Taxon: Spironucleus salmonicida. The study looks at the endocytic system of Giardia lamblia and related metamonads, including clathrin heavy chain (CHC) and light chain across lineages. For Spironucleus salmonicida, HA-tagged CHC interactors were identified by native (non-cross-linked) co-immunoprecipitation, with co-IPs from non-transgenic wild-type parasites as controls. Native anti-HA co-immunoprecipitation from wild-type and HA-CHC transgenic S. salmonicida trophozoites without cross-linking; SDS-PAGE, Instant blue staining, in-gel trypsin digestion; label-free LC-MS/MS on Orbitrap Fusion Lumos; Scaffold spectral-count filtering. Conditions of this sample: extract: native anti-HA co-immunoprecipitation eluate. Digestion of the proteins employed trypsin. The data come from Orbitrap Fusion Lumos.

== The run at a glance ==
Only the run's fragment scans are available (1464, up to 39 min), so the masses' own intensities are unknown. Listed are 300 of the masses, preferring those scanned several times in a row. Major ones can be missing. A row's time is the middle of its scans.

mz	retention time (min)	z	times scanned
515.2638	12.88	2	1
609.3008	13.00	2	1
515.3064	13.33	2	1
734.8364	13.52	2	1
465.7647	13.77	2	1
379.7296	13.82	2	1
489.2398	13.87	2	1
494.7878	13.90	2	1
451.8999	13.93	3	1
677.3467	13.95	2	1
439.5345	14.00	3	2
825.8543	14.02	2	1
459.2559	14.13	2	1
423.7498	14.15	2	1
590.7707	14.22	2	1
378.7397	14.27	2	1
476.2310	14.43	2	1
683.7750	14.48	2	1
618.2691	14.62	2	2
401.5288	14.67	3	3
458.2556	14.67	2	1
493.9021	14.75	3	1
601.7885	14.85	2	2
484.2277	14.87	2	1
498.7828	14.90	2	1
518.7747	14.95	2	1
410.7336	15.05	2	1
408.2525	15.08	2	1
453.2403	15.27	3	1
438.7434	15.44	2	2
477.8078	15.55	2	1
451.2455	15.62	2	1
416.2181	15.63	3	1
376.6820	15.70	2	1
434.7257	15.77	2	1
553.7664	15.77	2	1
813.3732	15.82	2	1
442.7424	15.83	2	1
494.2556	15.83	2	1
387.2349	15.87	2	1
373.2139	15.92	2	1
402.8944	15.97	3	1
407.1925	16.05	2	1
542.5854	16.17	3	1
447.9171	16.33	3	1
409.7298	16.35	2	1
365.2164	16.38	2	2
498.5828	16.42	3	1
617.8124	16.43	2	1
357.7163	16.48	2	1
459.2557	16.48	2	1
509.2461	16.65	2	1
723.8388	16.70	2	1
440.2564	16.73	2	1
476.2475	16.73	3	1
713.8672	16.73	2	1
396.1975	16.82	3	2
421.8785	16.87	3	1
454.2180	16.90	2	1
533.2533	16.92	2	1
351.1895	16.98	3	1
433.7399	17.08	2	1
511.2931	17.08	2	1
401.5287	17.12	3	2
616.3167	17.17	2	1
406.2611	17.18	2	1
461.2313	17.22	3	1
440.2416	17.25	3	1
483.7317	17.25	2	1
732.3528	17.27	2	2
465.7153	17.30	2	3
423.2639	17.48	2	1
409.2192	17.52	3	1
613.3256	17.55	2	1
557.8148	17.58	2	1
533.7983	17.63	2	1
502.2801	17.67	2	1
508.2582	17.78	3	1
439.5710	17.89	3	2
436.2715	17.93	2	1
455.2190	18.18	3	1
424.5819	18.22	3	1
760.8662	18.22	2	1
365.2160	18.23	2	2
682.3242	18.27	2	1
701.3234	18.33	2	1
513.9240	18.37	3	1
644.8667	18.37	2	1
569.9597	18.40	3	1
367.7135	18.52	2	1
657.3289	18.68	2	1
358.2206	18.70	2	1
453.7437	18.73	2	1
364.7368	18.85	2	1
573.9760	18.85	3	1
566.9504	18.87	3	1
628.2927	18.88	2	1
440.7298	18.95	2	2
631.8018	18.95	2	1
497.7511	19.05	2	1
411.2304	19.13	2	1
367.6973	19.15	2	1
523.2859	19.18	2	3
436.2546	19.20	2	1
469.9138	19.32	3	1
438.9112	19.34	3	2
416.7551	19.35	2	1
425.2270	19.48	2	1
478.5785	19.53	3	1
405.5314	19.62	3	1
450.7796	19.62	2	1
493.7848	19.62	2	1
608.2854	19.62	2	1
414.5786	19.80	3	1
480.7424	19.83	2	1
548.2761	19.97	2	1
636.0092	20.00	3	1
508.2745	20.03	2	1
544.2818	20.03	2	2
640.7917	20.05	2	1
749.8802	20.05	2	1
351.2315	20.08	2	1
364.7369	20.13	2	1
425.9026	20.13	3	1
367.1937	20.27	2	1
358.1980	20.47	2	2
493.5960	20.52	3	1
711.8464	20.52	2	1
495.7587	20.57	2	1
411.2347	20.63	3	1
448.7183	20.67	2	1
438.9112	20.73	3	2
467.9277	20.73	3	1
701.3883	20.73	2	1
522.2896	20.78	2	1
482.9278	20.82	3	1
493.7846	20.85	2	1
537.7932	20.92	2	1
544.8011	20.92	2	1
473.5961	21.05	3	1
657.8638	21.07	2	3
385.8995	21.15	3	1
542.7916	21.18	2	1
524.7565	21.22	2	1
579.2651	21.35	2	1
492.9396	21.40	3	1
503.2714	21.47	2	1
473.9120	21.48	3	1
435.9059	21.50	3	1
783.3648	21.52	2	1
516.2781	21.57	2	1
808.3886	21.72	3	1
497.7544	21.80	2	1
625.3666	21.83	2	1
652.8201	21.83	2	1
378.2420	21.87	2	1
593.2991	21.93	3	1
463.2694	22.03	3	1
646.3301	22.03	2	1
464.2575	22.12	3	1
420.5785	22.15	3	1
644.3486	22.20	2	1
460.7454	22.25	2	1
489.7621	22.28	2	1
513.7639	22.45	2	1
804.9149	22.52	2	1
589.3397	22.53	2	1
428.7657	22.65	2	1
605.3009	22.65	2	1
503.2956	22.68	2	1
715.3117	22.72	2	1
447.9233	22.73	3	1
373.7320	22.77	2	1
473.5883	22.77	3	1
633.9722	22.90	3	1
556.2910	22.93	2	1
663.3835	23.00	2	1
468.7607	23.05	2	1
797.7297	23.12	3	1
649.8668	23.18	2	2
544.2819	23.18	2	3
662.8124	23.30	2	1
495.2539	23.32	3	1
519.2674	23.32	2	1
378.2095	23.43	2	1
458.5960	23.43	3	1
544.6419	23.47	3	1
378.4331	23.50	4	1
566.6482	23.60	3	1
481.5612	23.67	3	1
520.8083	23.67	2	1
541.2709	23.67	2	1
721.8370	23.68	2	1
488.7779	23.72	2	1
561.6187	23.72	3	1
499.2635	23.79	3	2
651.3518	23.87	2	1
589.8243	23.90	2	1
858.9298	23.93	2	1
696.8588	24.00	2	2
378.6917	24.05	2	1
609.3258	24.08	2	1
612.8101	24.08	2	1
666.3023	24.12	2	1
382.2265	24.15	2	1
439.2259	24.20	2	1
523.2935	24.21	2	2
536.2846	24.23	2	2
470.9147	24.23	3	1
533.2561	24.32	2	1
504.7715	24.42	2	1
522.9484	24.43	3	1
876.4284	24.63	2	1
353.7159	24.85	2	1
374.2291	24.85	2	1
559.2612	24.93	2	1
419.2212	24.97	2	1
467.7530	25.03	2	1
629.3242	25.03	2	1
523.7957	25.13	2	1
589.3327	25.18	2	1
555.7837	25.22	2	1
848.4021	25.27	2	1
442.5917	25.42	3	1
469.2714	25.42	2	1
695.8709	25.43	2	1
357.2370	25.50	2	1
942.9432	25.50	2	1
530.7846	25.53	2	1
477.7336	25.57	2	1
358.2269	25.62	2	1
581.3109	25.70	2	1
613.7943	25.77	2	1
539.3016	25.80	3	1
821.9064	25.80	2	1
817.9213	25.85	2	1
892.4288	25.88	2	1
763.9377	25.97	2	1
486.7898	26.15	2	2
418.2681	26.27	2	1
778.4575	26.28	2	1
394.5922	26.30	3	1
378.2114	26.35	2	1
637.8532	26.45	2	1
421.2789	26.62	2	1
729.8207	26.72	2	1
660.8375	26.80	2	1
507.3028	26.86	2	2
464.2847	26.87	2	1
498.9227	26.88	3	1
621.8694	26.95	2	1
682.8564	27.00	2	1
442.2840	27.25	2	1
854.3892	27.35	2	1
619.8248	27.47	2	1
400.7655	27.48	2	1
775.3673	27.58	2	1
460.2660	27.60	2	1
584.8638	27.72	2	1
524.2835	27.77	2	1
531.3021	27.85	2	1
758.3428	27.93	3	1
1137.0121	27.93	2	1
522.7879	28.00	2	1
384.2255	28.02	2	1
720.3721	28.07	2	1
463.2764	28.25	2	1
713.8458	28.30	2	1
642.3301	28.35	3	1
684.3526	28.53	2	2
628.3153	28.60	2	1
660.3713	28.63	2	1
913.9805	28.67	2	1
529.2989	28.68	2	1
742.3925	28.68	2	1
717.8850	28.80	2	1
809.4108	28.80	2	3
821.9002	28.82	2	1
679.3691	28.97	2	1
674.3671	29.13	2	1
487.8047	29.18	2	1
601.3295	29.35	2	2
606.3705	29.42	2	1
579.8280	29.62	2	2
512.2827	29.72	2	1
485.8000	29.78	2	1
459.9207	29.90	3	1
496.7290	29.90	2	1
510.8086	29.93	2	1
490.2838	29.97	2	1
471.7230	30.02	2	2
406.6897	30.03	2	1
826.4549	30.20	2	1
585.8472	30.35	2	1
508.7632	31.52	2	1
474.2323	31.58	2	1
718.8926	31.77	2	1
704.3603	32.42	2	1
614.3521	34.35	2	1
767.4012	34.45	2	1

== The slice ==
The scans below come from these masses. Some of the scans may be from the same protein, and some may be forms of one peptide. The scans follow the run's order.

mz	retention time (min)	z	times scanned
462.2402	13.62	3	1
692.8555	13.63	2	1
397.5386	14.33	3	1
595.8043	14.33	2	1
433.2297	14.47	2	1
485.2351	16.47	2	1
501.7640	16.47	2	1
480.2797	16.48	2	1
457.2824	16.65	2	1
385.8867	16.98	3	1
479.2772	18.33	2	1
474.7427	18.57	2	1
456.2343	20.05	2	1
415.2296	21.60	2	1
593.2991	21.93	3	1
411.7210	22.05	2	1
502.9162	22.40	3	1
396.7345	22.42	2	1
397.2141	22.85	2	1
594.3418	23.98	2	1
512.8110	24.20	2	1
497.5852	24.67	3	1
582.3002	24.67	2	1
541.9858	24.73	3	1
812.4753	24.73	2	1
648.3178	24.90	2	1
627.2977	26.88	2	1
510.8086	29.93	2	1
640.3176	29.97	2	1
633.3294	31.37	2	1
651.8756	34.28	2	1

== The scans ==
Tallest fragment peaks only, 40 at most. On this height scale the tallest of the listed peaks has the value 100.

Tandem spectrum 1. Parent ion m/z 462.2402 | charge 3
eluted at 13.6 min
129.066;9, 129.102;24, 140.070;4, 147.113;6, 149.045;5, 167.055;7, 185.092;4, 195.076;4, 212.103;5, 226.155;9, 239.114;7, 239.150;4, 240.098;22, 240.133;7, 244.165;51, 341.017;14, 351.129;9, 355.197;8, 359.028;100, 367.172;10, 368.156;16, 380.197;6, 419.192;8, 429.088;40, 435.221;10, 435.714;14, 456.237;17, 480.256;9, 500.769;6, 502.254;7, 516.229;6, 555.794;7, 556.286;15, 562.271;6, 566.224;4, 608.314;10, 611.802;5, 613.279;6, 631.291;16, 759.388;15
Identified fragments: 147.11 y(1); 244.17 y(2); 502.25 y(4); 631.29 y(5); 759.39 y(6); 380.20 y(6)(2+); 500.77 y(8)(2+); 129.10 y(1)-H2O; 226.16 y(2)-H2O; 355.20 y(3)-H2O; 613.28 y(5)-H2O; 435.22 y(7)-H2O(2+); 435.71 y(7)-NH3(2+); 555.79 y(9)-H2O(2+); 556.29 y(9)-NH3(2+); 239.11 b(2)-H2O; 240.10 b(2)-NH3; 367.17 b(3)-H2O; 368.16 b(3)-NH3; 480.26 b(4)-H2O; 608.31 b(5)-H2O; 562.27 b(9)-H2O(2+); 456.24 prec-H2O(3+); 516.23 int(KEEE)
ID: QQQLQKEEEPK
Est. probability: 99%
Also possible: none in contention
Protein: Molybdenum cofactor sulfurase (SS50377_18322, V6LBY9)

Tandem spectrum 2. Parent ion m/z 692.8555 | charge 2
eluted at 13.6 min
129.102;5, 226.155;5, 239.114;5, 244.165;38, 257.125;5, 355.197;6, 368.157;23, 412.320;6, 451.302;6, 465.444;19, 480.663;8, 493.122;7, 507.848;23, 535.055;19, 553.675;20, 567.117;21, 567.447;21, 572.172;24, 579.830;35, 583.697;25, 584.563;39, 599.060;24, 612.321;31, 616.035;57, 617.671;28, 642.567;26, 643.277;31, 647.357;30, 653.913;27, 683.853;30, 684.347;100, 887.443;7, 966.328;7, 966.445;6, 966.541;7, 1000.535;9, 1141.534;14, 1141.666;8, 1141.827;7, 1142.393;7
Identified fragments: 244.17 y(2); 887.44 y(7); 1000.54 y(8); 257.13 b(2); 1141.53 b(9); 129.10 y(1)-H2O; 226.16 y(2)-H2O; 355.20 y(3)-H2O; 239.11 b(2)-H2O; 368.16 b(3)-NH3; 683.85 prec-H2O(2+); 684.35 prec-NH3(2+)
ID: QQQLQKEEEPK
Est. probability: 90%
Also possible: none in contention
Protein: Molybdenum cofactor sulfurase (SS50377_18322, V6LBY9)

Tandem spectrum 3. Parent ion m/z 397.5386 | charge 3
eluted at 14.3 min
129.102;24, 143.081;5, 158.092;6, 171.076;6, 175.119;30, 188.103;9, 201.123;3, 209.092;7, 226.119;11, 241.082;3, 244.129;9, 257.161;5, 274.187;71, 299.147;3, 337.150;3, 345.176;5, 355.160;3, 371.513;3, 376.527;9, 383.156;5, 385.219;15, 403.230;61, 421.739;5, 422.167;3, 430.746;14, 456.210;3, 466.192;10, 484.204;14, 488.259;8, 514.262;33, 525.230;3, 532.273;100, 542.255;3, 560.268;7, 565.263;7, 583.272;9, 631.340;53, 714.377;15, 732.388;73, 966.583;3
Identified fragments: 175.12 y(1); 274.19 y(2); 403.23 y(3); 532.27 y(4); 631.34 y(5); 732.39 y(6); 430.75 y(7)(2+); 488.26 y(8)(2+); 560.27 b(5); 158.09 y(1)-NH3; 257.16 y(2)-NH3; 385.22 y(3)-H2O; 514.26 y(4)-H2O; 714.38 y(6)-H2O; 421.74 y(7)-H2O(2+); 542.26 b(5)-H2O; 188.10 a(2); 201.12 int(TV); 244.13 int(DK); 345.18 int(TDK)
ID: NTDKTVEEVR
Est. probability: 99%
Also possible: none in contention
Protein: Molybdenum cofactor sulfurase (SS50377_18322, V6LBY9)

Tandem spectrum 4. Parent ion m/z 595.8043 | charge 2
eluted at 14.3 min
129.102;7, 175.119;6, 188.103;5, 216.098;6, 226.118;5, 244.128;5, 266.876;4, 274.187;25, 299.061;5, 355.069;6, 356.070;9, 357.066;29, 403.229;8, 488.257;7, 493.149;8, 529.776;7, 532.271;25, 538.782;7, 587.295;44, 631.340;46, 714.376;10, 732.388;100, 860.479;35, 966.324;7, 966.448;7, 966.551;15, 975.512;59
Same neutral mass as scan 3, in a different charge state and at about the same time. The peaks in common include that scan's y(1), y(2), y(3), y(4), y(5), y(6) and y(8)(2+).
Identified fragments: 175.12 y(1); 274.19 y(2); 403.23 y(3); 532.27 y(4); 631.34 y(5); 732.39 y(6); 860.48 y(7); 975.51 y(8); 488.26 y(8)(2+); 538.78 y(9)(2+); 216.10 b(2); 714.38 y(6)-H2O; 529.78 y(9)-H2O(2+); 188.10 a(2); 587.30 prec-NH3(2+); 244.13 int(DK)
ID: NTDKTVEEVR
Est. probability: 99%
Also possible: none in contention
Protein: Molybdenum cofactor sulfurase (SS50377_18322, V6LBY9)

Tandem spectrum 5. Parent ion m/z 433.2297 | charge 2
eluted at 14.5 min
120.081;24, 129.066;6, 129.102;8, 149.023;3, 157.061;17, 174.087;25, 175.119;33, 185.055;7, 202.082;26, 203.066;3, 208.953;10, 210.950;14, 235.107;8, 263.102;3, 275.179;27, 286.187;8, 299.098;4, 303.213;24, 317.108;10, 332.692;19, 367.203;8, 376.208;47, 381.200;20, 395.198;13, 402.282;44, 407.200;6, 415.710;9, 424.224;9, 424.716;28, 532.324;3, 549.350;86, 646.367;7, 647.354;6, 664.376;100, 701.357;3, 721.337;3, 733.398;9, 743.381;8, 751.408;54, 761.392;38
Identified fragments: 175.12 y(1); 303.21 y(2); 402.28 y(3); 549.35 y(4); 275.18 y(4)(2+); 664.38 y(5); 332.69 y(5)(2+); 751.41 y(6); 376.21 y(6)(2+); 202.08 b(2); 317.11 b(3); 286.19 y(2)-NH3; 532.32 y(4)-NH3; 646.37 y(5)-H2O; 647.35 y(5)-NH3; 733.40 y(6)-H2O; 367.20 y(6)-H2O(2+); 185.06 b(2)-NH3; 299.10 b(3)-H2O; 174.09 a(2); 424.22 prec-H2O(2+); 424.72 prec-NH3(2+); 203.07 int(SD); 235.11 int(DF-CO); 263.10 int(DF); 120.08 imm. F
ID: NSDFVKR
Est. probability: 95%
Also possible: none in contention
Protein: Uncharacterized protein (SS50377_15182, V6LMF8)

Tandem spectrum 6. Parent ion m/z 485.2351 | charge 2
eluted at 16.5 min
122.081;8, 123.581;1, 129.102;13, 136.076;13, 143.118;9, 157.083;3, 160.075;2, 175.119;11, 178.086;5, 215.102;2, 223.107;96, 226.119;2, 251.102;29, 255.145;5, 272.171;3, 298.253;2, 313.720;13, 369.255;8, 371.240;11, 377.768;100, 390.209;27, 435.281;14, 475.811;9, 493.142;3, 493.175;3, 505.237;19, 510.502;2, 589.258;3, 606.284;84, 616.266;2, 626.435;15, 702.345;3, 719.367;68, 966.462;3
Identified fragments: 175.12 y(1); 390.21 y(3); 505.24 y(4); 606.28 y(5); 719.37 y(6); 251.10 b(2); 589.26 y(5)-NH3; 702.35 y(6)-NH3; 223.11 a(2); 136.08 imm. Y
ID: SYITDSQR
Est. probability: 99%
Also possible: none in contention
Protein: Uncharacterized protein (SS50377_11038, V6LVR9)

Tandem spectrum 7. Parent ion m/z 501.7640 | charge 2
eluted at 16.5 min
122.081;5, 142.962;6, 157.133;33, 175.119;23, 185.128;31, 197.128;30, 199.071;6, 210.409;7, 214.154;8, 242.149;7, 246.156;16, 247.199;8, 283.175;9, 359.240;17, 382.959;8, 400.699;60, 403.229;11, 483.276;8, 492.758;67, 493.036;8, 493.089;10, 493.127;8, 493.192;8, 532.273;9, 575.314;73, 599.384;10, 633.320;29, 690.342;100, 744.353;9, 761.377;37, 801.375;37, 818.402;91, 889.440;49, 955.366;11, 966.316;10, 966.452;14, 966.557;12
Identified fragments: 175.12 y(1); 246.16 y(2); 359.24 y(3); 575.31 y(5); 690.34 y(6); 818.40 y(7); 889.44 y(8); 185.13 b(2); 801.38 y(7)-NH3; 400.70 y(7)-H2O(2+); 157.13 a(2); 492.76 prec-H2O(2+)
ID: LAQDSEIAR
Est. probability: 99%
Also possible: none in contention
Protein: Transducin (SS50377_13379, V6LPM9)

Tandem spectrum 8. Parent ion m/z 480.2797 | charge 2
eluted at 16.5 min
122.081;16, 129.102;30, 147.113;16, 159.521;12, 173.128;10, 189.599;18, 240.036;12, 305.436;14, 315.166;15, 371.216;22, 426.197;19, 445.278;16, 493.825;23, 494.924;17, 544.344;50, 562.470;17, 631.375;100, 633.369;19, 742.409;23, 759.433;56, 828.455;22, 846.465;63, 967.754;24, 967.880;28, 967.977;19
Identified fragments: 147.11 y(1); 445.28 y(4); 544.34 y(5); 631.38 y(6); 759.43 y(7); 846.47 y(8); 742.41 b(7); 129.10 y(1)-H2O; 371.22 y(7)-H2O(2+); 828.46 y(8)-H2O; 173.13 a(2); 315.17 int(QSV)
ID: LSQSVQVAK
Est. probability: 99%
Also possible: none in contention
Protein: Uncharacterized protein (SS50377_15931, V6LIW7)

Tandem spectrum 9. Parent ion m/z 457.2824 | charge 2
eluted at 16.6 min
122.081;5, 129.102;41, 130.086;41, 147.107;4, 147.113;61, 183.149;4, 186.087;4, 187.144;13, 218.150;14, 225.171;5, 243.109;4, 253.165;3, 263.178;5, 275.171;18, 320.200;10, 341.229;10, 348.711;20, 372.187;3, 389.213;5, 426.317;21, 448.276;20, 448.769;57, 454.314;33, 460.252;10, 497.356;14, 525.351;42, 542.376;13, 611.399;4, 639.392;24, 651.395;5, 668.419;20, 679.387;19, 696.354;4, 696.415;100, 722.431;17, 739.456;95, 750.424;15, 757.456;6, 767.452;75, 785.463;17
Identified fragments: 147.11 y(1); 218.15 y(2); 275.17 y(3); 389.21 y(4); 460.25 y(5); 757.46 y(8); 341.23 b(3); 454.31 b(4); 525.35 b(5); 263.18 b(5)(2+); 639.39 b(6); 320.20 b(6)(2+); 696.42 b(7); 348.71 b(7)(2+); 767.45 b(8); 129.10 y(1)-H2O; 130.09 y(1)-NH3; 372.19 y(4)-NH3; 253.17 b(2)-NH3; 679.39 b(7)-NH3; 750.42 b(8)-NH3; 426.32 a(4); 497.36 a(5); 611.40 a(6); 668.42 a(7); 739.46 a(8); 448.28 prec-H2O(2+); 448.77 prec-NH3(2+); 186.09 int(AN); 243.11 int(ANG)
ID: RLAIANGAK
Est. probability: 99%
Also possible: none in contention
Protein: Molybdenum cofactor sulfurase (SS50377_18322, V6LBY9)

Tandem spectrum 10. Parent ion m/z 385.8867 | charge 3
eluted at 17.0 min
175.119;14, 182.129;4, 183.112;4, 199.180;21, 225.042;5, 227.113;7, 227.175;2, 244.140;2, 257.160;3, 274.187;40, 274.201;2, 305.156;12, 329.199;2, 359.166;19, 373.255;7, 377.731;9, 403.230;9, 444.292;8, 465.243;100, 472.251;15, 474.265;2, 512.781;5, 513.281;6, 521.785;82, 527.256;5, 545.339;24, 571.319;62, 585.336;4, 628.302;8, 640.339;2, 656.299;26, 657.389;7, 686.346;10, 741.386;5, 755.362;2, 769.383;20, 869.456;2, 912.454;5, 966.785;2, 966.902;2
Identified fragments: 175.12 y(1); 274.19 y(2); 403.23 y(3); 474.27 y(4); 571.32 y(5); 686.35 y(6); 465.24 y(8)(2+); 521.79 y(9)(2+); 227.18 b(2); 585.34 b(5); 257.16 y(2)-NH3; 912.45 y(8)-NH3; 512.78 y(9)-H2O(2+); 199.18 a(2); 244.14 int(SR); 359.17 int(SRD); 472.25 int(ISRD)
ID: IISRDPAEVR
Est. probability: 99%
Also possible: none in contention
Protein: Uncharacterized protein (SS50377_15182, V6LMF8)

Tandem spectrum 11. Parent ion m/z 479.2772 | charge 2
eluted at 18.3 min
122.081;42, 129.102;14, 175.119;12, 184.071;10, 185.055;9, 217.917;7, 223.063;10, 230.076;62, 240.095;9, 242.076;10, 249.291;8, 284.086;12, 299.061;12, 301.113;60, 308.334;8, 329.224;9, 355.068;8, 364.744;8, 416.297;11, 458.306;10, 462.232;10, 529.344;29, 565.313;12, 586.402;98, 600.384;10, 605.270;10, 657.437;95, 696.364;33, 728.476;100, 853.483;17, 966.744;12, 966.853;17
Identified fragments: 416.30 y(3); 586.40 y(5); 657.44 y(6); 329.22 y(6)(2+); 728.48 y(7); 364.74 y(7)(2+); 230.08 b(2); 301.11 b(3); 129.10 y(1)-H2O; 284.09 b(3)-NH3
ID: NDAAGLLRK
Est. probability: 80%
Also possible: none in contention
Protein: Molybdenum cofactor sulfurase (SS50377_18322, V6LBY9), if the peptide is right

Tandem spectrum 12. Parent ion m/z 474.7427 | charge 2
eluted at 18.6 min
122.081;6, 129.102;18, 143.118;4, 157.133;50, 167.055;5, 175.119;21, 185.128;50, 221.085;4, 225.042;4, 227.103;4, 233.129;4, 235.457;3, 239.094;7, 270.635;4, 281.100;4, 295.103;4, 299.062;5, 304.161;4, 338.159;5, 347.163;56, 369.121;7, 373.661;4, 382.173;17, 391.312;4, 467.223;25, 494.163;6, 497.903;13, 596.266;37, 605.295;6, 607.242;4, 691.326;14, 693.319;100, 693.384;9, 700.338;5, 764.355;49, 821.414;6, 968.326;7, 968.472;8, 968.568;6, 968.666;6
Identified fragments: 175.12 y(1); 304.16 y(2); 467.22 y(3); 596.27 y(4); 693.32 y(5); 347.16 y(5)(2+); 764.36 y(6); 185.13 b(2); 338.16 y(5)-H2O(2+); 157.13 a(2); 227.10 int(PE)
ID: ALAPEYER
Est. probability: 99%
Also possible: none in contention
Protein: Protein disulfide isomerase (SS50377_10134, V6LY76)

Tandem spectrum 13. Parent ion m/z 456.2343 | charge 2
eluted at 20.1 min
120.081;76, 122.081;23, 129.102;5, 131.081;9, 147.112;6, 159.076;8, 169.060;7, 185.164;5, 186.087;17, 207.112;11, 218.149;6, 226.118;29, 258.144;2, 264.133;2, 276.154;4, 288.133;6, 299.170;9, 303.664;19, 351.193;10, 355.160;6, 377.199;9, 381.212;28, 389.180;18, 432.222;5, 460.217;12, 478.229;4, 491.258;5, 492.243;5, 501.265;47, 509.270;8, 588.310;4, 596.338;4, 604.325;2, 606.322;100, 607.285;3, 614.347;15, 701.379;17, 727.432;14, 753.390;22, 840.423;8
Identified fragments: 147.11 y(1); 218.15 y(2); 381.21 y(3); 509.27 y(4); 606.32 y(5); 303.66 y(5)(2+); 753.39 y(6); 377.20 y(6)(2+); 840.42 y(7); 159.08 b(2); 129.10 y(1)-H2O; 491.26 y(4)-H2O; 492.24 y(4)-NH3; 288.13 b(3)-H2O; 131.08 a(2); 226.12 int(PQ); 389.18 int(PQY); 460.22 int(SFPQ); 120.08 imm. F
ID: ASFPQYAK
Est. probability: 99%
Also possible: none in contention
Protein: Uncharacterized protein (SS50377_11038, V6LVR9)

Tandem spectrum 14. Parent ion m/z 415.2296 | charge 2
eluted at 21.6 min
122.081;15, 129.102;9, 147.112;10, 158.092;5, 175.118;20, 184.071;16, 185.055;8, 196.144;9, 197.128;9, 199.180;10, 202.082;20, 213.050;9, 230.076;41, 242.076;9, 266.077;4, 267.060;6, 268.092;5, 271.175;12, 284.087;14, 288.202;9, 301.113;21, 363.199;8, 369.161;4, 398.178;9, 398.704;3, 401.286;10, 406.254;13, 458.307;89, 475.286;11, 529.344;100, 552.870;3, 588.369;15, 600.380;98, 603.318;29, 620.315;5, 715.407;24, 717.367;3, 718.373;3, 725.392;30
Identified fragments: 175.12 y(1); 288.20 y(2); 401.29 y(3); 458.31 y(4); 529.34 y(5); 600.38 y(6); 715.41 y(7); 230.08 b(2); 301.11 b(3); 158.09 y(1)-NH3; 271.18 y(2)-NH3; 213.05 b(2)-NH3; 284.09 b(3)-NH3; 202.08 a(2)
ID: NDAAGLLR
Est. probability: 99%
Also possible: none in contention
Protein: Molybdenum cofactor sulfurase (SS50377_18322, V6LBY9)

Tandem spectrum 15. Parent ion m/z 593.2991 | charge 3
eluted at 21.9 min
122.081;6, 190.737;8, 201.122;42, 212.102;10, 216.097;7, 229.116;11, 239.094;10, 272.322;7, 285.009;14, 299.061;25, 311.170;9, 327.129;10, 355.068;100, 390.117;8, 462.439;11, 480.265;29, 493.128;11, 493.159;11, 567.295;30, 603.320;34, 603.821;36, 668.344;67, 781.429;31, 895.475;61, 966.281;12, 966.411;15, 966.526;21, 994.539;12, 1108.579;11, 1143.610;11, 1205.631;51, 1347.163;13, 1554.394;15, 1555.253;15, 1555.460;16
Identified fragments: 480.27 y(4); 567.30 y(5); 668.34 y(6); 781.43 y(7); 895.48 y(8); 994.54 y(9); 1108.58 y(10); 1205.63 y(11); 603.32 y(11)(2+); 229.12 b(2); 201.12 a(2); 212.10 int(PN); 216.10 int(NT); 311.17 int(PNV); 603.82 y(11)(2+) isotope
ID: DLNTEPNVNLTSPHAR
Est. probability: 99%
Also possible: none in contention
Protein: Uncharacterized protein (SS50377_11038, V6LVR9)

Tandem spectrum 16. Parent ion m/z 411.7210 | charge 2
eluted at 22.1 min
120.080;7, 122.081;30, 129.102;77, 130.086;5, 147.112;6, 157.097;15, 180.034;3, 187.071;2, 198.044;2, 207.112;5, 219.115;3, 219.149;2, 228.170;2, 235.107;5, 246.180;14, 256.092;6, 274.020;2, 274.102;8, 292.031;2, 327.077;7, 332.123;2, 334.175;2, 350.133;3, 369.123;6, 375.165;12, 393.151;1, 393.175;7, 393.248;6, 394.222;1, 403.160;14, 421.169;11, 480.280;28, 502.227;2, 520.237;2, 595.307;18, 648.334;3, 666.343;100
Identified fragments: 147.11 y(1); 246.18 y(2); 393.25 y(3); 480.28 y(4); 595.31 y(5); 666.34 y(6); 157.10 b(2); 130.09 y(1)-NH3; 228.17 y(2)-H2O; 648.33 y(6)-H2O; 129.10 a(2); 187.07 int(AD); 207.11 int(SF-CO); 235.11 int(SF); 256.09 int(ADS-H2O); 274.10 int(ADS); 332.12 int(DSF-H2O); 334.18 int(SFV); 350.13 int(DSF); 421.17 int(ADSF); 120.08 imm. F
ID: GVADSFVK
Est. probability: 98%
Also possible: none in contention
Protein: Glucose-6-phosphate isomerase (SS50377_12284, V6LTL8)

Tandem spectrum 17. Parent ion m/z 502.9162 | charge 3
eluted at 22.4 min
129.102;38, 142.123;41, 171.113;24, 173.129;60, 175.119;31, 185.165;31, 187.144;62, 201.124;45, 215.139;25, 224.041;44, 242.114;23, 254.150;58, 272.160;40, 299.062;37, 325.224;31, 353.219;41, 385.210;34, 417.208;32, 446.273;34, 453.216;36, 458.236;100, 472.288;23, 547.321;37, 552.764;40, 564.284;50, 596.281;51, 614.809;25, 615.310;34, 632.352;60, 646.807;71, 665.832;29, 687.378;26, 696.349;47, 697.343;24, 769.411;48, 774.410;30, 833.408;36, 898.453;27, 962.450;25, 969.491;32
Identified fragments: 175.12 y(1); 696.35 y(5); 833.41 y(6); 417.21 y(6)(2+); 962.45 y(7); 552.76 y(9)(2+); 596.28 y(10)(2+); 646.81 y(11)(2+); 215.14 b(2); 632.35 y(5)-CH4SO; 769.41 y(6)-CH4SO; 898.45 y(7)-CH4SO; 969.49 y(8)-CH4SO; 564.28 y(10)-CH4SO(2+); 614.81 y(11)-CH4SO(2+); 385.21 b(4)-H2O; 187.14 a(2); 615.31 y(11)-CH4SO(2+) isotope
ID: LTTSAAEHNFM(+15.99)LR
Est. probability: 99%
Also possible: none in contention
Protein: Molybdenum cofactor sulfurase (SS50377_18322, V6LBY9)

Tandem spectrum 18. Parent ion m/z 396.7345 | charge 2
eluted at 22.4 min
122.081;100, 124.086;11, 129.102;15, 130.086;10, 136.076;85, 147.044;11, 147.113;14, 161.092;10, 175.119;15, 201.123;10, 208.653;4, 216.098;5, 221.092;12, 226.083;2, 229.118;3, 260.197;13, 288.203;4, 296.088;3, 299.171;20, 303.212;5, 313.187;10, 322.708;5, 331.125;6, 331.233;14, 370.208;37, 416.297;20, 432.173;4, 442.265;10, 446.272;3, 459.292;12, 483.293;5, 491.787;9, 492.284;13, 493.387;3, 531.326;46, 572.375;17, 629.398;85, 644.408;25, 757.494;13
Identified fragments: 147.11 y(1); 260.20 y(2); 331.23 y(3); 459.29 y(4); 572.38 y(5); 629.40 y(6); 221.09 b(2); 129.10 y(1)-H2O; 130.09 y(1)-NH3; 442.27 y(4)-NH3; 299.17 int(GLQ); 313.19 int(LQA); 370.21 int(GLQA); 136.08 imm. Y
ID: YGLQAIK
Est. probability: 98%
Also possible: none in contention
Protein: Molybdenum cofactor sulfurase (SS50377_18322, V6LBY9)

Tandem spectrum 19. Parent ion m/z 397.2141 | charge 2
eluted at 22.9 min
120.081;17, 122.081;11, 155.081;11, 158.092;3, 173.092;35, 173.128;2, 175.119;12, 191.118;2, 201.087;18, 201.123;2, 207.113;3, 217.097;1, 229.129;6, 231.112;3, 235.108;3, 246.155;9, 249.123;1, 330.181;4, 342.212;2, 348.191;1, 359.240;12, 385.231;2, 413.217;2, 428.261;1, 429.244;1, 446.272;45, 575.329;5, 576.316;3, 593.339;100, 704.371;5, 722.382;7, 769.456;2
Identified fragments: 175.12 y(1); 246.16 y(2); 359.24 y(3); 446.27 y(4); 593.34 y(5); 722.38 y(6); 201.09 b(2); 158.09 y(1)-NH3; 229.13 y(2)-NH3; 342.21 y(3)-NH3; 428.26 y(4)-H2O; 429.24 y(4)-NH3; 575.33 y(5)-H2O; 576.32 y(5)-NH3; 704.37 y(6)-H2O; 173.09 a(2); 173.13 int(SL-CO); 201.12 int(SL); 207.11 int(FS-CO); 217.10 int(FS-H2O); 235.11 int(FS); 330.18 int(FSL-H2O); 348.19 int(FSL); 120.08 imm. F
ID: AEFSLAR
Est. probability: 99%
Also possible: none in contention
Protein: Uncharacterized protein (SS50377_15182, V6LMF8)

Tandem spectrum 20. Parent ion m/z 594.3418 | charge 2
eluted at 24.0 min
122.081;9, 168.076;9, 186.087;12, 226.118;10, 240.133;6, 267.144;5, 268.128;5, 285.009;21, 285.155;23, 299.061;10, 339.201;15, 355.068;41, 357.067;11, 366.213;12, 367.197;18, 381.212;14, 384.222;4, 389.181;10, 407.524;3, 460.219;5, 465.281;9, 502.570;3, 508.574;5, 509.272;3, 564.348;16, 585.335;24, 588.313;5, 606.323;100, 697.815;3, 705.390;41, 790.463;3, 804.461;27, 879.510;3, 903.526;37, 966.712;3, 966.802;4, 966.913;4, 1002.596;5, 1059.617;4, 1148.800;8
Identified fragments: 381.21 y(3); 509.27 y(4); 606.32 y(5); 705.39 y(6); 804.46 y(7); 903.53 y(8); 1002.60 y(9); 1059.62 y(10); 186.09 b(2); 285.16 b(3); 384.22 b(4); 168.08 b(2)-H2O; 267.14 b(3)-H2O; 268.13 b(3)-NH3; 366.21 b(4)-H2O; 367.20 b(4)-NH3; 465.28 b(5)-H2O; 564.35 b(6)-H2O; 585.34 prec-H2O(2+); 226.12 int(PQ); 389.18 int(PQY); 460.22 int(PQYA)
ID: QGVVVVPQYAK
Est. probability: 99%
Also possible: none in contention
Protein: Uncharacterized protein (SS50377_11038, V6LVR9)

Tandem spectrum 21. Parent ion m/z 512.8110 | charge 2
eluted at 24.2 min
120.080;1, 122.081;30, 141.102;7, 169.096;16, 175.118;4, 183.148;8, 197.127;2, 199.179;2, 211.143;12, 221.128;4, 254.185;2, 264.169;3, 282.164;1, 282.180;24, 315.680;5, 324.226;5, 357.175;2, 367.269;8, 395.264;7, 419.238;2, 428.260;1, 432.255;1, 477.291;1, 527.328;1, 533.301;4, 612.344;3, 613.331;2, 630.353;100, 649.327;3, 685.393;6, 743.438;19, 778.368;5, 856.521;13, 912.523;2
Identified fragments: 175.12 y(1); 432.26 y(4); 533.30 y(5); 630.35 y(6); 315.68 y(6)(2+); 743.44 y(7); 856.52 y(8); 477.29 y(9)(2+); 169.10 b(2); 282.18 b(3); 395.26 b(4); 612.34 y(6)-H2O; 613.33 y(6)-NH3; 264.17 b(3)-H2O; 141.10 a(2); 254.19 a(3); 367.27 a(4); 183.15 int(PI-CO); 211.14 int(PI); 324.23 int(PII); 357.18 int(PTSA)
ID: APIIPTSAVR
Est. probability: 99%
Also possible: none in contention
Protein: protein-synthesizing GTPase (SS50377_18330, V6LCP3)

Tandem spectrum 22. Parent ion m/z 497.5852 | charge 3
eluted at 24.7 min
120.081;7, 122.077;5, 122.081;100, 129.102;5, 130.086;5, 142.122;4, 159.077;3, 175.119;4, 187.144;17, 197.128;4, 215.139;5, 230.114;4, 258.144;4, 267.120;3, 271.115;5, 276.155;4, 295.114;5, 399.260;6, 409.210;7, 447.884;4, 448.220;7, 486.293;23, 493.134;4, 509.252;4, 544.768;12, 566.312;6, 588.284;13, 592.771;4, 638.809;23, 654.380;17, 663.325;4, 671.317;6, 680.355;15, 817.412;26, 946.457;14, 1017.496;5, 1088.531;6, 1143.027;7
Relative to scan 17, the neutral mass is about 15.99 Da lighter. Shared peaks include that scan's b(2) and y(1). Moved by the same mass, divided by the ion's charge: that scan's y(5) to 680.36, y(6) to 817.41, y(6)(2+) to 409.21, y(7) to 946.46, y(9)(2+) to 544.77.
Identified fragments: 175.12 y(1); 566.31 y(4); 680.36 y(5); 817.41 y(6); 409.21 y(6)(2+); 946.46 y(7); 1017.50 y(8); 509.25 y(8)(2+); 1088.53 y(9); 544.77 y(9)(2+); 588.28 y(10)(2+); 638.81 y(11)(2+); 215.14 b(2); 663.33 y(5)-NH3; 197.13 b(2)-H2O; 187.14 a(2); 159.08 int(SA); 230.11 int(SAA); 120.08 imm. F
ID: LTTSAAEHNFMLR
Est. probability: 99%
Also possible: none in contention
Protein: Molybdenum cofactor sulfurase (SS50377_18322, V6LBY9)

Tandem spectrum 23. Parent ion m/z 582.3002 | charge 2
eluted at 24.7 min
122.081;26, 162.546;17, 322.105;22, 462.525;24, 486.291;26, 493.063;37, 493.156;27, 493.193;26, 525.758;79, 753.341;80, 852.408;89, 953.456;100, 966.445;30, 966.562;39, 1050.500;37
Identified fragments: 753.34 y(6); 852.41 y(7); 953.46 y(8); 1050.50 y(9); 525.76 y(9)(2+)
ID: LPTVEFENSK
Est. probability: 90%
Also possible: none in contention
Protein: Uncharacterized protein (SS50377_19197, V6LAN2)

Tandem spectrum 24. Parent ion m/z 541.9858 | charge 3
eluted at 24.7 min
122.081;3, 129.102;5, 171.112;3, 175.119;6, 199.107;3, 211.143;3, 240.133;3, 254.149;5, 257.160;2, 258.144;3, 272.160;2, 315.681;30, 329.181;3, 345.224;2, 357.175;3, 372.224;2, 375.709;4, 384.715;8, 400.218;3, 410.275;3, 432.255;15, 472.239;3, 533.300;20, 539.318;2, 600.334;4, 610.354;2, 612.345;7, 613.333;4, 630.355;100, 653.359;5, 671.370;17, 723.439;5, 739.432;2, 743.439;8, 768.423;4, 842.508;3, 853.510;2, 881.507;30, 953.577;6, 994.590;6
Relative to scan 21, the neutral mass is about 599.33 Da heavier. The peaks in common include that scan's y(1), y(4), y(5), y(6), y(6)(2+) and y(7). Shifted by that mass: that scan's b(2) to 768.42 (b(8) here), b(3) to 881.51 (b(9) here), b(4) to 994.59 (b(10) here).
Identified fragments: 175.12 y(1); 345.22 y(3); 432.26 y(4); 533.30 y(5); 630.36 y(6); 315.68 y(6)(2+); 743.44 y(7); 372.22 y(7)(2+); 953.58 y(9); 272.16 b(3); 472.24 b(5); 600.33 b(6); 671.37 b(7); 768.42 b(8); 384.72 b(8)(2+); 881.51 b(9); 994.59 b(10); 257.16 y(2)-NH3; 612.35 y(6)-H2O; 613.33 y(6)-NH3; 254.15 b(3)-H2O; 653.36 b(7)-H2O; 375.71 b(8)-H2O(2+); 853.51 a(9); 171.11 int(AV); 199.11 int(PT); 211.14 int(PI); 240.13 int(EK-H2O); 258.14 int(EK); 329.18 int(AEK); 357.18 int(PTSA); 400.22 int(AEKA); 410.28 int(KAPI)
ID: GTIAEKAPIIPTSAVR
Est. probability: 99%
Also possible: none in contention
Protein: protein-synthesizing GTPase (SS50377_18330, V6LCP3)

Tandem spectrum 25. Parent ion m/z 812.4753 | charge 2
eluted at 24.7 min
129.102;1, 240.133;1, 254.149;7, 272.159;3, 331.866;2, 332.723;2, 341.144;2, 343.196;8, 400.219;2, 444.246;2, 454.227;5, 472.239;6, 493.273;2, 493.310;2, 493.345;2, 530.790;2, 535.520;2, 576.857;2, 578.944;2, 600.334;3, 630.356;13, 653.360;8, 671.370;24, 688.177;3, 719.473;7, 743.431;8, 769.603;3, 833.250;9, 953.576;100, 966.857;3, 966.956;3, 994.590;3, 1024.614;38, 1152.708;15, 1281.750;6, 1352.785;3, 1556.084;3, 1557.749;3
Same neutral mass as scan 24, at another charge and at about the same time. Recurring here: scan 24's b(3), b(5), b(6), b(7), b(10), y(6) and y(9).
Identified fragments: 630.36 y(6); 953.58 y(9); 1024.61 y(10); 1152.71 y(11); 576.86 y(11)(2+); 1281.75 y(12); 1352.79 y(13); 272.16 b(3); 343.20 b(4); 472.24 b(5); 600.33 b(6); 671.37 b(7); 994.59 b(10); 254.15 b(3)-H2O; 454.23 b(5)-H2O; 653.36 b(7)-H2O; 444.25 a(5); 400.22 int(AEKA)
ID: GTIAEKAPIIPTSAVR
Est. probability: 90%
Also possible: none in contention
Protein: protein-synthesizing GTPase (SS50377_18330, V6LCP3)

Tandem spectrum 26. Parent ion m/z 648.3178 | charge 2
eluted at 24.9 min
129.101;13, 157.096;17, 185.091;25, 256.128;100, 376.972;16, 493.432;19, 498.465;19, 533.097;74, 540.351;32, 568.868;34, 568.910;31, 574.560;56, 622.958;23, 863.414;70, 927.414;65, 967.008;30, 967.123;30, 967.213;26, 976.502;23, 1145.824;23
Identified fragments: 927.41 y(7); 185.09 b(2); 256.13 b(3); 863.41 y(7)-CH4SO; 976.50 y(8)-CH4SO; 157.10 a(2)
ID: SPAIAQM(+15.99)MFQR
Est. probability: 55%
Also possible: SPAIAQMM(+15.99)FQR 35%
Positional isomers that this scan does not fully resolve.
Protein: Uncharacterized protein (SS50377_15182, V6LMF8)

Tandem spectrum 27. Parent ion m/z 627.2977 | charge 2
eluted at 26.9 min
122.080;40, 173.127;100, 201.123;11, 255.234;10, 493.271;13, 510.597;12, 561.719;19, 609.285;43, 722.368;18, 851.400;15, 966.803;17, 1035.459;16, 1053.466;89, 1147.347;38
Identified fragments: 609.29 y(5); 722.37 y(6); 851.40 y(7); 1053.47 y(9); 201.12 b(2); 1035.46 y(9)-H2O; 173.13 a(2)
ID: SISDEIGEEFK
Est. probability: 90%
Also possible: none in contention
Protein: Uncharacterized protein (SS50377_15182, V6LMF8)

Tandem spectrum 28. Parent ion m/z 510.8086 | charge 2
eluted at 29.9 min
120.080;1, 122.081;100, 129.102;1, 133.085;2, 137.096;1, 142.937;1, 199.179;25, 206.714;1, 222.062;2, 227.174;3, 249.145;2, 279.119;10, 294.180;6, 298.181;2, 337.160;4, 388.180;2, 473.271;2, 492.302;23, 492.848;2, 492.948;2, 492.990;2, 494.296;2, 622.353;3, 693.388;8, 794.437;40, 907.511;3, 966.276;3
Identified fragments: 294.18 y(2); 494.30 y(4); 622.35 y(5); 693.39 y(6); 794.44 y(7); 907.51 y(8); 227.17 b(2); 129.10 y(1)-H2O; 199.18 a(2); 388.18 int(TAQS); 120.08 imm. F
ID: LITAQSLFK
Est. probability: 99%
Also possible: none in contention
Protein: PCI domain-containing protein (SS50377_13534, V6LPB3)

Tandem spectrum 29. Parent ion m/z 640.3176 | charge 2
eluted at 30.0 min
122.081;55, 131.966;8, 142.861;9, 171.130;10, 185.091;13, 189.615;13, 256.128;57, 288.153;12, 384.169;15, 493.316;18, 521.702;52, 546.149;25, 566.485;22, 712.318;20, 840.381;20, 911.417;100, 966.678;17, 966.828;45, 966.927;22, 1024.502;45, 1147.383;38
Identified fragments: 712.32 y(5); 840.38 y(6); 911.42 y(7); 1024.50 y(8); 185.09 b(2); 256.13 b(3)
ID: SPAIAQMMFQR
Est. probability: 99%
Also possible: none in contention
Protein: Uncharacterized protein (SS50377_15182, V6LMF8)

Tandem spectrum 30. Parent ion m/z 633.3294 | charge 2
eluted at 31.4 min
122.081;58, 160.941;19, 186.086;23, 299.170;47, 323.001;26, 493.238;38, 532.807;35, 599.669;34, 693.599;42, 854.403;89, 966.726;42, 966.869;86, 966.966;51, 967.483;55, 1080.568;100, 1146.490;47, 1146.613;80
Identified fragments: 854.40 y(7); 967.48 y(8); 1080.57 y(9); 186.09 b(2); 299.17 b(3)
ID: NALLDYFNAPK
Est. probability: 85%
Also possible: none in contention
Protein: Molybdenum cofactor sulfurase (SS50377_18322, V6LBY9)

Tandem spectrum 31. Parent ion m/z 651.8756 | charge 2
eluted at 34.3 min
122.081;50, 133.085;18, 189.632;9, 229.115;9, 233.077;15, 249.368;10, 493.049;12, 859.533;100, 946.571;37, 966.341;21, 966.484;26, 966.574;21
Identified fragments: 859.53 y(7); 946.57 y(8); 229.12 b(2)
ID: LDQSPIFTIIR
Est. probability: 85%
Also possible: none in contention
Protein: protein-synthesizing GTPase (SS50377_18330, V6LCP3)

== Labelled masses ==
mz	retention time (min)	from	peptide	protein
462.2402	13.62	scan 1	QQQLQKEEEPK	Molybdenum cofactor sulfurase (V6LBY9)
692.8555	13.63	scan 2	QQQLQKEEEPK	Molybdenum cofactor sulfurase (V6LBY9)
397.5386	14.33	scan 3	NTDKTVEEVR	Molybdenum cofactor sulfurase (V6LBY9)
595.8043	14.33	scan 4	NTDKTVEEVR	Molybdenum cofactor sulfurase (V6LBY9)
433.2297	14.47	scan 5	NSDFVKR	Uncharacterized protein (V6LMF8)
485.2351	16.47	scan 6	SYITDSQR	Uncharacterized protein (V6LVR9)
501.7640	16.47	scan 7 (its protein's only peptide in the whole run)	LAQDSEIAR	Transducin (V6LPM9) (rests on one peptide)
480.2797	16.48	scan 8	LSQSVQVAK	Uncharacterized protein (V6LIW7)
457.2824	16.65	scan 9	RLAIANGAK	Molybdenum cofactor sulfurase (V6LBY9)
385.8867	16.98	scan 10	IISRDPAEVR	Uncharacterized protein (V6LMF8)
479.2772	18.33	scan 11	NDAAGLLRK (uncertain)	Molybdenum cofactor sulfurase (V6LBY9), if the peptide is right
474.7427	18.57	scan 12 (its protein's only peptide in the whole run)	ALAPEYER	Protein disulfide isomerase (V6LY76) (rests on one peptide)
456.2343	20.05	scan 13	ASFPQYAK	Uncharacterized protein (V6LVR9)
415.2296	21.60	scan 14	NDAAGLLR	Molybdenum cofactor sulfurase (V6LBY9)
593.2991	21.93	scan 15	DLNTEPNVNLTSPHAR	Uncharacterized protein (V6LVR9)
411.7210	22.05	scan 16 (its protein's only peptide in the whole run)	GVADSFVK	Glucose-6-phosphate isomerase (V6LTL8) (rests on one peptide)
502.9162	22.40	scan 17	LTTSAAEHNFM(+15.99)LR	Molybdenum cofactor sulfurase (V6LBY9)
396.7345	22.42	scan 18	YGLQAIK	Molybdenum cofactor sulfurase (V6LBY9)
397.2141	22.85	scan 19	AEFSLAR	Uncharacterized protein (V6LMF8)
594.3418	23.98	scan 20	QGVVVVPQYAK	Uncharacterized protein (V6LVR9)
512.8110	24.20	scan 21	APIIPTSAVR	protein-synthesizing GTPase (V6LCP3)
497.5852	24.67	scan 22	LTTSAAEHNFMLR	Molybdenum cofactor sulfurase (V6LBY9)
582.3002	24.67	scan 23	LPTVEFENSK	Uncharacterized protein (V6LAN2)
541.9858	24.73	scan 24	GTIAEKAPIIPTSAVR	protein-synthesizing GTPase (V6LCP3)
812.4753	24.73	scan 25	GTIAEKAPIIPTSAVR	protein-synthesizing GTPase (V6LCP3)
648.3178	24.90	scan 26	SPAIAQM(+15.99)MFQR (site uncertain)	Uncharacterized protein (V6LMF8)
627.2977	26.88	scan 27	SISDEIGEEFK	Uncharacterized protein (V6LMF8)
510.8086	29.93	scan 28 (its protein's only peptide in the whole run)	LITAQSLFK	PCI domain-containing protein (V6LPB3) (rests on one peptide)
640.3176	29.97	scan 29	SPAIAQMMFQR	Uncharacterized protein (V6LMF8)
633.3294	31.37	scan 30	NALLDYFNAPK	Molybdenum cofactor sulfurase (V6LBY9)
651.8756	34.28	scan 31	LDQSPIFTIIR	protein-synthesizing GTPase (V6LCP3)

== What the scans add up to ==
- Scans 1, 2, 3, 4, 9, 14, 17, 18, 22 and 30: 7 peptides of Molybdenum cofactor sulfurase (SS50377_18322, V6LBY9). These scans cover residues 15-25, 139-159, 204-212, 335-342, 386-392 and 460-472 of its 558 residues. Scan 11 may belong here too.
- Scans 5, 10, 19, 26, 27 and 29: 5 peptides of Uncharacterized protein (SS50377_15182, V6LMF8). These scans cover residues 162-171, 176-193, 220-226 and 313-323 of its 453 residues.
- Scans 6, 13, 15 and 20: 4 peptides of Uncharacterized protein (SS50377_11038, V6LVR9). These scans cover residues 87-110, 332-339 and 341-351 of its 381 residues.
- Scans 21, 24, 25 and 31: 3 peptides of protein-synthesizing GTPase (SS50377_18330, V6LCP3). These scans cover residues 200-215 and 236-246 of its 469 residues.